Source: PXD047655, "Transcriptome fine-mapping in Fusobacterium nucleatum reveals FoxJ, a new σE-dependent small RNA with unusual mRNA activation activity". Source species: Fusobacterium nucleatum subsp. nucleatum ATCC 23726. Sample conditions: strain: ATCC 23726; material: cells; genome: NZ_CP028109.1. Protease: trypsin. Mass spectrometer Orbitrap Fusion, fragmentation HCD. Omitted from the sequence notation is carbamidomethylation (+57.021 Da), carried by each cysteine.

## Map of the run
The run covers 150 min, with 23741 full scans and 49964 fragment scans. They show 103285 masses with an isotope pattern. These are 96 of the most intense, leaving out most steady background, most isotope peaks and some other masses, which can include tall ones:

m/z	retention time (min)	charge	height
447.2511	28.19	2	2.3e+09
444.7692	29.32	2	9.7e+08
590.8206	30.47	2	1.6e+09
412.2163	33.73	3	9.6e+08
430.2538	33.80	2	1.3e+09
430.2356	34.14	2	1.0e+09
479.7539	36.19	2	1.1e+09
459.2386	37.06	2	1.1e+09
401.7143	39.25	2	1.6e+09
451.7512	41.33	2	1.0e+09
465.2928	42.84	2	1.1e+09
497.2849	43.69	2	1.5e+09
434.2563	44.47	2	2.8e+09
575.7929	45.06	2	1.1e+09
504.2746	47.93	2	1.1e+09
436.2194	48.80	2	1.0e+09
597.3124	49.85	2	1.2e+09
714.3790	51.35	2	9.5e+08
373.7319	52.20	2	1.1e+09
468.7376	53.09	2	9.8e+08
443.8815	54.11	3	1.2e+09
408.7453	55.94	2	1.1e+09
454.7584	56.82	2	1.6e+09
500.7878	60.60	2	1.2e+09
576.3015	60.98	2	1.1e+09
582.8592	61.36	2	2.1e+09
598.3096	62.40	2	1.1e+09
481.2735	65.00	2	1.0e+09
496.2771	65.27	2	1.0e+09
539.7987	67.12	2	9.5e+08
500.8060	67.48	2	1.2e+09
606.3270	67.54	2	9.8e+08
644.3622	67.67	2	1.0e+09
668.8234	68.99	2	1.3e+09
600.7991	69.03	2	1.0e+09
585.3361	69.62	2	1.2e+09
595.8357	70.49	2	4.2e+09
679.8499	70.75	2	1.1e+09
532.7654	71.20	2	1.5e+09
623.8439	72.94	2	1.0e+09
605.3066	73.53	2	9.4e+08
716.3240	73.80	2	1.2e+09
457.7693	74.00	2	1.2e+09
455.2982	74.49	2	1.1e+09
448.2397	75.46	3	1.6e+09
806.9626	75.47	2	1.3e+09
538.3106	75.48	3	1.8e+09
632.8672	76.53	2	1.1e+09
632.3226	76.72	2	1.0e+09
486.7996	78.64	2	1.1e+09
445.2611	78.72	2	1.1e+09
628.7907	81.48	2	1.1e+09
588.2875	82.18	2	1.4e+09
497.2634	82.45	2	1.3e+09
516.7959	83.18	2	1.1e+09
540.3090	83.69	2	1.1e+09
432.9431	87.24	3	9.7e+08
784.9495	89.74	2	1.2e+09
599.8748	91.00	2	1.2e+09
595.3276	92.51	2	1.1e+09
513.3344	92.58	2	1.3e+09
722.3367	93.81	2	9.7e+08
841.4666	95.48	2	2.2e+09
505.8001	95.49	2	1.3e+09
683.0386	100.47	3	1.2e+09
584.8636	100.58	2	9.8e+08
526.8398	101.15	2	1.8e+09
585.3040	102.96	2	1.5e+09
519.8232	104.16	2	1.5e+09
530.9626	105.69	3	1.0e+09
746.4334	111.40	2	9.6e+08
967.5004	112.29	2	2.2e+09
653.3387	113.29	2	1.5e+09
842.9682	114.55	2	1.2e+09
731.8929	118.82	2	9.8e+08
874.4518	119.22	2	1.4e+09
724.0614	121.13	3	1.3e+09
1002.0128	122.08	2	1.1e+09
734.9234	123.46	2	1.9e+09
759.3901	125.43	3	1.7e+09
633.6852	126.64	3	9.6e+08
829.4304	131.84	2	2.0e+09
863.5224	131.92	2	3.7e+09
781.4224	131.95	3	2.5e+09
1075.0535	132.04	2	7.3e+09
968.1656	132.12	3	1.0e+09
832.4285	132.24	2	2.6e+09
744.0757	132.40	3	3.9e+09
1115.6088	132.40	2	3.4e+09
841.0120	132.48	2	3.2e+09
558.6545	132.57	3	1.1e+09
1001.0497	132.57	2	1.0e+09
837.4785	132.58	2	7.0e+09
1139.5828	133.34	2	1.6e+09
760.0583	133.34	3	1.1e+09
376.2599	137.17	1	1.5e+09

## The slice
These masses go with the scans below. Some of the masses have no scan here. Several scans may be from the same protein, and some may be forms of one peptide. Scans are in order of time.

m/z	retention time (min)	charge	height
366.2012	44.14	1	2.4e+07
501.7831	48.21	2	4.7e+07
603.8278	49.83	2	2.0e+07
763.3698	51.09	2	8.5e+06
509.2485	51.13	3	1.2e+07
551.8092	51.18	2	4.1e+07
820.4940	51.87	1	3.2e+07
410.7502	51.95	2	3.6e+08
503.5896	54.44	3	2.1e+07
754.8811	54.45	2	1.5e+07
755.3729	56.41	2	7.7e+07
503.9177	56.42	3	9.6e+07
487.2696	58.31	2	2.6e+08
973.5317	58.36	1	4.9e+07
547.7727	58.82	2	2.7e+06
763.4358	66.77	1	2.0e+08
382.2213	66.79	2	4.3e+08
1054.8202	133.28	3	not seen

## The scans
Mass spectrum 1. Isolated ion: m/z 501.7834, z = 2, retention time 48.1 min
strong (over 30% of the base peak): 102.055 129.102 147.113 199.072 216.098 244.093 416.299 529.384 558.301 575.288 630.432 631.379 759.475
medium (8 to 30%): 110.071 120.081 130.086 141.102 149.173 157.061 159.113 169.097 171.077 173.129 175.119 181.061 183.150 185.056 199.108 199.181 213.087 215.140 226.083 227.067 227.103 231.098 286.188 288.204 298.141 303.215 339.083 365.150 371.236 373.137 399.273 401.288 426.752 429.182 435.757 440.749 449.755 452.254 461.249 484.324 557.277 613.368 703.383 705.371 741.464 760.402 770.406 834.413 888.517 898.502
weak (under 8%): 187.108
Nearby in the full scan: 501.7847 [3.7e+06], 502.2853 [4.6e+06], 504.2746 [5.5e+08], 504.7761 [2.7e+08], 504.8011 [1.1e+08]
Top candidate: NEETLLRK (high, 99%)
Source protein: Large ribosomal subunit protein uL10 (rplJ, Q8RHI4)
What each peak is:
imm(E)	102.055
y1-H2O	129.102
y1-NH3	130.086
y1	147.113
int ET-H2O	213.087
int TL	215.140
a2	216.098
b2-H2O	226.083
b2-NH3	227.067
int ET	231.098
b2	244.093
y2-NH3	286.188
y2	303.215
y6-H2O^2	371.236
b3	373.137
y3-NH3	399.273
y3	416.299
y7-H2O^2	435.757
int TLLR	484.324
y4	529.384
y5	630.432
y6-H2O	741.464
y6	759.475
y7	888.517

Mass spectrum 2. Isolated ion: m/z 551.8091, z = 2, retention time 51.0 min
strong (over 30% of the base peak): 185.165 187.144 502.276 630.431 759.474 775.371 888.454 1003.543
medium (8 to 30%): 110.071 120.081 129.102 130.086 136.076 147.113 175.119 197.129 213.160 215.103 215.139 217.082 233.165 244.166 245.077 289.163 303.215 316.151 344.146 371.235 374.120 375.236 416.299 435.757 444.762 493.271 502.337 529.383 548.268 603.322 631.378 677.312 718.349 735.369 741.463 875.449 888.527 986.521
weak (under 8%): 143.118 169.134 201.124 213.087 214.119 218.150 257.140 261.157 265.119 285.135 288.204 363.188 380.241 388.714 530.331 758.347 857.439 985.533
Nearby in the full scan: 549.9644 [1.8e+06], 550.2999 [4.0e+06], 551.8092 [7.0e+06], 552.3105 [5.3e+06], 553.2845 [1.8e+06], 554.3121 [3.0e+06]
Relative to scan 1, the neutral mass is about 100.05 Da heavier. Recurring here: that scan's y1, y2, y3, y4, y5 and y6. Shifted by that mass: scan 1's b2 to 344.146 (b3 here).
Top candidate: VN(deam)EETLLRK (high, 99%)
Source protein: Large ribosomal subunit protein uL10 (rplJ, Q8RHI4)
What each peak is:
y1-H2O	129.102
y1-NH3	130.086
y1	147.113
b2	215.103
y2	303.215
a3	316.151
b3	344.146
y6-H2O^2	371.235
int N(deam)EE	374.120
y6^2	380.241
y3	416.299
y7-H2O^2	435.757
y7^2	444.762
y8-H2O^2	493.271
y8^2	502.276
y4	529.383
y5	630.431
y6-H2O	741.463
y6	759.474
y8-H2O	985.533
y8-NH3	986.521
y8	1003.543

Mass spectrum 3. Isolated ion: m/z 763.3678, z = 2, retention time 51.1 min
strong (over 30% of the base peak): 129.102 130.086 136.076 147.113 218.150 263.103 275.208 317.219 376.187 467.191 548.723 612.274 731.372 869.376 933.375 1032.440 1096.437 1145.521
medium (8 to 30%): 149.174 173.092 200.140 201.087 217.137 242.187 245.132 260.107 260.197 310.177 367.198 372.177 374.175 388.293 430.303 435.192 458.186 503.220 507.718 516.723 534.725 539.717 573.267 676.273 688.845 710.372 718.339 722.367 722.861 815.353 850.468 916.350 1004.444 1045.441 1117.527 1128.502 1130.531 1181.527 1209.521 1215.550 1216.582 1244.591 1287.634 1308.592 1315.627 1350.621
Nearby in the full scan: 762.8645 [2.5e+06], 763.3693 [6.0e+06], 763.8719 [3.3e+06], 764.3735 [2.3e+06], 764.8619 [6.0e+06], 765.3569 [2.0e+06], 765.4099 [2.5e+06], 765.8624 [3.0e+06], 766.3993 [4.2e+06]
Top candidate: QM(ox)REN(deam)GAEYLVAK (high, 98%)
Source protein: Large ribosomal subunit protein uL10 (rplJ, Q8RHI4)
What each peak is:
y1-H2O	129.102
y1-NH3	130.086
imm(Y)	136.076
y1	147.113
int AE-CO	173.092
y2-H2O	200.140
int AE	201.087
y2	218.150
y3	317.219
y4	430.303
b8-H2O^2	458.186
b8^2	467.191
b9-H2O^2	539.717
b9^2	548.723
b5-CH4SO	612.274
b5	676.273
precursor-CH4SO^2	731.372
y8	850.468
b8-CH4SO	869.376
b8-NH3	916.350
b8	933.375
b9-CH4SO	1032.440
b9	1096.437
b10-CH4SO	1145.521
a10	1181.527
b10	1209.521
b11-CH4SO	1244.591
b11	1308.592
b12-CH4SO	1315.627

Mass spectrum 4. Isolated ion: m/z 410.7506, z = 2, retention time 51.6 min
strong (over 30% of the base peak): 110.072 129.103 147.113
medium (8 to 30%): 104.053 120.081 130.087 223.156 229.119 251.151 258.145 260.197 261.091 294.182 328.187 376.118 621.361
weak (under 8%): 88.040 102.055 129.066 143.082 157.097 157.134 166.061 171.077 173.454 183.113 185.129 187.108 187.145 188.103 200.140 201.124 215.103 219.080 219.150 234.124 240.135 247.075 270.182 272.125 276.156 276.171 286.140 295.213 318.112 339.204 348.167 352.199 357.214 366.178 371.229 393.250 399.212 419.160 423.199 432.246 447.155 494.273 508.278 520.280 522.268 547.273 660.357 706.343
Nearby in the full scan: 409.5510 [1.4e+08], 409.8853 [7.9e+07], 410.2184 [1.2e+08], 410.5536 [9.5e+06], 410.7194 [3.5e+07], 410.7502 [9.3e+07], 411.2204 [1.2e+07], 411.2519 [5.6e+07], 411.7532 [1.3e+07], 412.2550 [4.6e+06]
Top candidate: AKLDVFK (high, 99%)
Source protein: Large ribosomal subunit protein uL10 (rplJ, Q8RHI4)
What each peak is:
imm(D)	88.040
imm(F)	120.081
y1-H2O	129.103
y1-NH3	130.087
y1	147.113
b2-NH3	183.113
b2	200.140
y2-H2O	276.171
y2	294.182
b3-H2O	295.213
int LDV	328.187
int KLD	357.214
y3	393.250
y4	508.278
y5	621.361

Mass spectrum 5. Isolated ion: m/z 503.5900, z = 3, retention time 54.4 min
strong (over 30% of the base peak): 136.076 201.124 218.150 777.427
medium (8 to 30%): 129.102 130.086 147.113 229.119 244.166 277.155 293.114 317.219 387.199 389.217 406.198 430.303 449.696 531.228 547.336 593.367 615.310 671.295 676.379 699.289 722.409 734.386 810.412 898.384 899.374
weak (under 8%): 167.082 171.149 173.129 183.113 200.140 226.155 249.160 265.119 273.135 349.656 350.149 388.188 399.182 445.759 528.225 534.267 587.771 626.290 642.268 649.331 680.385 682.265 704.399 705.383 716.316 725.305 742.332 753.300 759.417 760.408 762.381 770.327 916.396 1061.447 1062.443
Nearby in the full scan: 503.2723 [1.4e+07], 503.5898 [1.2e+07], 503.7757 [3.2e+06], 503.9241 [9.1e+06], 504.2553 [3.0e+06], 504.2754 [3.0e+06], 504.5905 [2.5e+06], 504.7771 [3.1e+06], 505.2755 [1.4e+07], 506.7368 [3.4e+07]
Relative to scan 3, this peptide measures about 16.97 Da lighter. The peaks in common include scan 3's y1, y2, y3 and y4. Shifted by that mass: that scan's b8 to 916.396.
Top candidate: QMRENGAEYLVAK (high, 99%)
Source protein: Large ribosomal subunit protein uL10 (rplJ, Q8RHI4)
What each peak is:
y1-H2O	129.102
y1-NH3	130.086
imm(Y)	136.076
y1	147.113
y2-H2O	200.140
y2-NH3	201.124
y2	218.150
int YL-CO	249.160
int EY-CO	265.119
int YL	277.155
int EY	293.114
y3	317.219
b6-H2O^2	349.656
b6-NH3^2	350.149
int EYL-H2O	388.188
b3-NH3	399.182
int EYL	406.198
y4	430.303
b8-H2O^2	449.696
b4-NH3	528.225
b9-H2O^2	531.228
b10-H2O^2	587.771
y5	593.367
b5-NH3	642.268
b6-NH3	699.289
y6-H2O	704.399
y6-NH3	705.383
b6	716.316
y6	722.409
b7-NH3	770.327
b8-H2O	898.384
b8-NH3	899.374
b8	916.396
b9-H2O	1061.447
b9-H2O iso1	1062.443

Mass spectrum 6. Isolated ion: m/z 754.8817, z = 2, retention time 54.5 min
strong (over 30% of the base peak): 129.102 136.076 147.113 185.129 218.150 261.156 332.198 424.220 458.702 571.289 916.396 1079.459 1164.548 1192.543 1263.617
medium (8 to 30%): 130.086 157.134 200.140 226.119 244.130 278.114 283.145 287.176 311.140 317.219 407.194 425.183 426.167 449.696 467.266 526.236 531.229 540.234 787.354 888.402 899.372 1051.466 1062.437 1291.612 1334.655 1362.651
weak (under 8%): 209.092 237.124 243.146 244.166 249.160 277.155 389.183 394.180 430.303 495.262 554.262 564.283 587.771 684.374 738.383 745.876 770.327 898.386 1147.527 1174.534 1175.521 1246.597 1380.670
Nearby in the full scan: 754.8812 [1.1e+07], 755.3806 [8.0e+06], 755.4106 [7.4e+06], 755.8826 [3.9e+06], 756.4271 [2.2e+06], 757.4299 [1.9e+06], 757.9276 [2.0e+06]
Same neutral mass as scan 5, in a different charge state and at about the same time. Shared peaks include that scan's b8, y1, y2, y3 and y4.
Top candidate: QMRENGAEYLVAK (high, 99%)
Source protein: Large ribosomal subunit protein uL10 (rplJ, Q8RHI4)
What each peak is:
y1-H2O	129.102
y1-NH3	130.086
imm(Y)	136.076
y1	147.113
y2-H2O	200.140
y2	218.150
int YL-CO	249.160
int YL	277.155
y3	317.219
b7^2	394.180
y4	430.303
b8-H2O^2	449.696
b8^2	458.702
b9-H2O^2	531.229
b9^2	540.234
b10-H2O^2	587.771
precursor-H2O^2	745.876
b7-NH3	770.327
b7	787.354
a8	888.402
b8-H2O	898.386
b8-NH3	899.372
b8	916.396
a9	1051.466
b9-NH3	1062.437
b9	1079.459
a10	1164.548
b10-H2O	1174.534
b10-NH3	1175.521
b10	1192.543
a11	1263.617
b11	1291.612
a12	1334.655
b12	1362.651

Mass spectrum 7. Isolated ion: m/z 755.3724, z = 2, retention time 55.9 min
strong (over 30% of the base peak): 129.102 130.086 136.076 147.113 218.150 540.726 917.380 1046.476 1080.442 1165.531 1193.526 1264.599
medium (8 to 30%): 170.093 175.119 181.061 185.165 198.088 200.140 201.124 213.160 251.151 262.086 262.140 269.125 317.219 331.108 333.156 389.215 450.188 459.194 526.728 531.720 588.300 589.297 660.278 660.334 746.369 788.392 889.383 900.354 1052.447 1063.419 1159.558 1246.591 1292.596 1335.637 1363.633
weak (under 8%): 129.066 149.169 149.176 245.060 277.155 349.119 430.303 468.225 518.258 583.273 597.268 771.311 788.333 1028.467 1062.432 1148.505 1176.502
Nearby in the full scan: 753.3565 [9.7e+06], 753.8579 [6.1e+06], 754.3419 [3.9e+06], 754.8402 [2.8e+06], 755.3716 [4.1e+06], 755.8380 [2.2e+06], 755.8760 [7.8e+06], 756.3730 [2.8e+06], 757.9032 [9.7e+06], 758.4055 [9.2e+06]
Against scan 6, the neutral mass is about 0.98 Da heavier. The peaks in common include scan 6's y1, y2, y3 and y4. Shifted by that mass, divided by the ion's charge: scan 6's b7 to 788.333, b8 to 917.380, b8^2 to 459.194, b9 to 1080.442, b9^2 to 540.726.
Top candidate: QMREN(deam)GAEYLVAK (fairly high, 95%)
Source protein: Large ribosomal subunit protein uL10 (rplJ, Q8RHI4)
What each peak is:
int GA	129.066
y1-H2O	129.102
y1-NH3	130.086
imm(Y)	136.076
y1	147.113
int LV-CO	185.165
y2-H2O	200.140
y2-NH3	201.124
int LV	213.160
y2	218.150
int YL	277.155
y3	317.219
y4	430.303
b8-H2O^2	450.188
b8^2	459.194
b9-H2O^2	531.720
b9^2	540.726
b10^2	597.268
b5	660.278
precursor-H2O^2	746.369
b7-NH3	771.311
b7	788.333
a8	889.383
b8-NH3	900.354
b8	917.380
a9	1052.447
b9-H2O	1062.432
b9-NH3	1063.419
b9	1080.442
a10	1165.531
b10-NH3	1176.502
b10	1193.526
a11	1264.599
b11	1292.596
a12	1335.637
b12	1363.633

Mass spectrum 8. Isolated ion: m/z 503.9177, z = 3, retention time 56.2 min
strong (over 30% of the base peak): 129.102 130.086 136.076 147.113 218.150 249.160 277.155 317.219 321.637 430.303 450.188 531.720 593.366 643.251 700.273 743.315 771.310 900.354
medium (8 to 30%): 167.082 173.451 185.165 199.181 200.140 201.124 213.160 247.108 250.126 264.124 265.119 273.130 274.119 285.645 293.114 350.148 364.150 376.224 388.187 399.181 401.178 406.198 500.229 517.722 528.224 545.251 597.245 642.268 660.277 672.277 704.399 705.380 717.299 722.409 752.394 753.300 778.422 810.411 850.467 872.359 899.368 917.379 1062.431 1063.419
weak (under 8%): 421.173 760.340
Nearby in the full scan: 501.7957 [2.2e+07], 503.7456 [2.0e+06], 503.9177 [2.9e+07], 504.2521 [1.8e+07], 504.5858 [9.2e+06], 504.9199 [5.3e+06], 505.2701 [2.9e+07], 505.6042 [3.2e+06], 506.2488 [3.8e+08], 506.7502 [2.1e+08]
The same neutral mass as scan 7, at another charge and at about the same time. Shared peaks include scan 7's b5, b8, y1, y2, y3 and y4.
Top candidate: QMREN(deam)GAEYLVAK (high, 99%)
Source protein: Large ribosomal subunit protein uL10 (rplJ, Q8RHI4)
What each peak is:
y1-H2O	129.102
y1-NH3	130.086
imm(Y)	136.076
y1	147.113
int LV-CO	185.165
y2-H2O	200.140
y2-NH3	201.124
int LV	213.160
y2	218.150
int YL-CO	249.160
b4-H2O^2	264.124
int EY-CO	265.119
b4^2	273.130
int YL	277.155
int EY	293.114
y3	317.219
b5-H2O^2	321.637
b6-H2O^2	350.148
int AEY	364.150
int YLV	376.224
int EYL-H2O	388.187
b3-NH3	399.181
int REN(deam)	401.178
int EYL	406.198
int GAEY	421.173
y4	430.303
b8-H2O^2	450.188
b4-NH3	528.224
b9-H2O^2	531.720
b4	545.251
y5	593.366
b5-H2O	642.268
b5-NH3	643.251
b5	660.277
b6-NH3	700.273
y6-H2O	704.399
y6-NH3	705.380
b6	717.299
y6	722.409
b7-NH3	771.310
y8	850.467
b8-H2O	899.368
b8-NH3	900.354
b8	917.379
b9-H2O	1062.431
b9-NH3	1063.419

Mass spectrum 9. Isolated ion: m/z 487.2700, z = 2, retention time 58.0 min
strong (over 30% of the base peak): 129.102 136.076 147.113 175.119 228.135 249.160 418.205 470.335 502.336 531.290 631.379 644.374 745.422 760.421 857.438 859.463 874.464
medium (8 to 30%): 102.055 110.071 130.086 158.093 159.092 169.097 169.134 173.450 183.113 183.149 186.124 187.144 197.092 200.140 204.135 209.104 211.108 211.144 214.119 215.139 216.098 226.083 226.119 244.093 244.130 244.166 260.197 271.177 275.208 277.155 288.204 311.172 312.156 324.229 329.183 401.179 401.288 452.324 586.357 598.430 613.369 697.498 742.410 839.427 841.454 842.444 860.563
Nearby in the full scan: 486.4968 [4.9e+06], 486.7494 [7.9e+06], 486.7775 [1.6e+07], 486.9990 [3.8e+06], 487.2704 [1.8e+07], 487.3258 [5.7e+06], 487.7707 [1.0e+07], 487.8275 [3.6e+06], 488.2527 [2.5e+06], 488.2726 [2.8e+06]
Top candidate: VNEETLLR (high, 99%)
Source protein: Large ribosomal subunit protein uL10 (rplJ, Q8RHI4)
What each peak is:
imm(E)	102.055
y1-NH3	158.093
y1	175.119
a2	186.124
b2-NH3	197.092
b2	214.119
y2-NH3	271.177
y2	288.204
y3	401.288
y4	502.336
y5-H2O	613.369
y5	631.379
y6-H2O	742.410
y6	760.421
y7-NH3	857.438
y7	874.464
Probable co-eluting peptide: INTILNER/2 at m/z 486.78, with b2 228.135, b3 329.183, y3 418.205, y4 531.290, y5 644.374, y6 745.422, y7 859.463

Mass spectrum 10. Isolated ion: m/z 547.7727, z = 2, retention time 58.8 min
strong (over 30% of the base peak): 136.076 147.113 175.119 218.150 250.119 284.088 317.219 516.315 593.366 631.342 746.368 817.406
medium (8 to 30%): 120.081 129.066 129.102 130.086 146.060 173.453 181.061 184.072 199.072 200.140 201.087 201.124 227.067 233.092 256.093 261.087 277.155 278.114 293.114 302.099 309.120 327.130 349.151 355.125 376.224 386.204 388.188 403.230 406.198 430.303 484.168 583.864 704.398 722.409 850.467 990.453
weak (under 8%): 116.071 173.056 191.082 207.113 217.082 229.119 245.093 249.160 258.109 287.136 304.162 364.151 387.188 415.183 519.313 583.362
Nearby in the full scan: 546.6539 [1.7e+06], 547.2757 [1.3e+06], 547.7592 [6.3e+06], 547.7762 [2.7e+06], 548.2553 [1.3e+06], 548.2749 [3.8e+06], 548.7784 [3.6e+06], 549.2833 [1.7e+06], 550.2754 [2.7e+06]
Compared with scan 7, the neutral mass is about 415.20 Da lighter. Shared peaks include scan 7's y1, y2, y3 and y4.
Top candidate: EN(deam)GAEYLVAK (high, 98%)
Source protein: Large ribosomal subunit protein uL10 (rplJ, Q8RHI4)
What each peak is:
y1-H2O	129.102
y1-NH3	130.086
imm(Y)	136.076
y1	147.113
y2-H2O	200.140
y2-NH3	201.124
a2	217.082
y2	218.150
b2-H2O	227.067
int GAE	258.109
b3-H2O	284.088
b3	302.099
y3	317.219
b4-H2O	355.125
int AEY	364.151
int YLV	376.224
int EYL-H2O	388.188
int EYL	406.198
y4	430.303
b5-H2O	484.168
y5	593.366
y6-H2O	704.398
y6	722.409
y8	850.467

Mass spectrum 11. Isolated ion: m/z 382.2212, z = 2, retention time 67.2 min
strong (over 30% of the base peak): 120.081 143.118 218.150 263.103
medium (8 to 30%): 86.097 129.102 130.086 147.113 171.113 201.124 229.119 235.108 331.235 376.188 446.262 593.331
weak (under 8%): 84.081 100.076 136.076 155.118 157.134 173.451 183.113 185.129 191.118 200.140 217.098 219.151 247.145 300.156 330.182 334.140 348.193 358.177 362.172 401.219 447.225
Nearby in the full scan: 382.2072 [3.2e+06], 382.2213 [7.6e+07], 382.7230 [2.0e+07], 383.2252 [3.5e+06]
Top candidate: AVFDLAK (high, 99%)
Source protein: Large ribosomal subunit protein uL10 (rplJ, Q8RHI4)
What each peak is:
imm(K-NH3)	84.081
imm(L/I)	86.097
imm(F)	120.081
y1-H2O	129.102
y1-NH3	130.086
a2	143.118
y1	147.113
int LA-CO	157.134
b2	171.113
int LA	185.129
y2-H2O	200.140
y2-NH3	201.124
y2	218.150
int VF-CO	219.151
int DL	229.119
int FD-CO	235.108
int VF	247.145
int FD	263.103
int DLA	300.156
y3	331.235
int VFD	362.172
int FDL	376.188
y4	446.262
int FDLA	447.225
y5	593.331

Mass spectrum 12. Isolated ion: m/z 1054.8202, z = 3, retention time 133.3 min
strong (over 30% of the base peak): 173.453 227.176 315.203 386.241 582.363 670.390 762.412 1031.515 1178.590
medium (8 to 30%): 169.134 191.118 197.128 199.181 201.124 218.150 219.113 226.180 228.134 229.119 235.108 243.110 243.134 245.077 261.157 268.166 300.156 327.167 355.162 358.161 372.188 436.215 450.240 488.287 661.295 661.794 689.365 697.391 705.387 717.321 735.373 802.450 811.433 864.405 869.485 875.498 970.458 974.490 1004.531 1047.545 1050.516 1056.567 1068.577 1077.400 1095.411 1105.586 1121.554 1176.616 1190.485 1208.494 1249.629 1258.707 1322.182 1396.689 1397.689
Top candidate: ESGVEDSFDEILEGSTAFAFGYNDPVAPAK (fairly high, 90%)
Source protein: Large ribosomal subunit protein uL10 (rplJ, Q8RHI4)
What each peak is:
y2-NH3	201.124
y2	218.150
int PVA	268.166
int LEG	300.156
y3	315.203
b4-H2O	355.162
int DEI	358.161
y4	386.241
y6	582.363
y7	697.391
y8	811.433
y9	974.490
y10	1031.515
b10-H2O	1077.400
b10	1095.411
y11	1178.590
b11-H2O	1190.485
b11	1208.494
y12	1249.629
y13	1396.689
y13 iso1	1397.689

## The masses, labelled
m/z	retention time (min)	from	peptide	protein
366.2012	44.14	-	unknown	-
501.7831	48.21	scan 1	NEETLLRK	rplJ
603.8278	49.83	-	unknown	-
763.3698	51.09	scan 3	QM(ox)REN(deam)GAEYLVAK	rplJ
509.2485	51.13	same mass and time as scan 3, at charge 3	QM(ox)REN(deam)GAEYLVAK	rplJ
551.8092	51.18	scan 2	VN(deam)EETLLRK	rplJ
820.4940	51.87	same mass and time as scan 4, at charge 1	AKLDVFK	rplJ
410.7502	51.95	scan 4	AKLDVFK	rplJ
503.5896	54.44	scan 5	QMRENGAEYLVAK	rplJ
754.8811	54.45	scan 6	QMRENGAEYLVAK	rplJ
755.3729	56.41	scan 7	QMREN(deam)GAEYLVAK	rplJ
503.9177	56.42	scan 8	QMREN(deam)GAEYLVAK	rplJ
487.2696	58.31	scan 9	VNEETLLR	rplJ
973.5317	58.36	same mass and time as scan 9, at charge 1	VNEETLLR	rplJ
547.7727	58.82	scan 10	EN(deam)GAEYLVAK	rplJ
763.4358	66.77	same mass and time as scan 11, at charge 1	AVFDLAK	rplJ
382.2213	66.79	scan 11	AVFDLAK	rplJ
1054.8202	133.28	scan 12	ESGVEDSFDEILEGSTAFAFGYNDPVAPAK	rplJ

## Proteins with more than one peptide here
- Scans 1, 2, 3, 4, 5, 6, 7, 8, 9, 10, 11 and 12: 8 peptides of Large ribosomal subunit protein uL10 (rplJ, Q8RHI4). These scans cover residues 33-54, 64-100 and 105-111 of its 170 residues.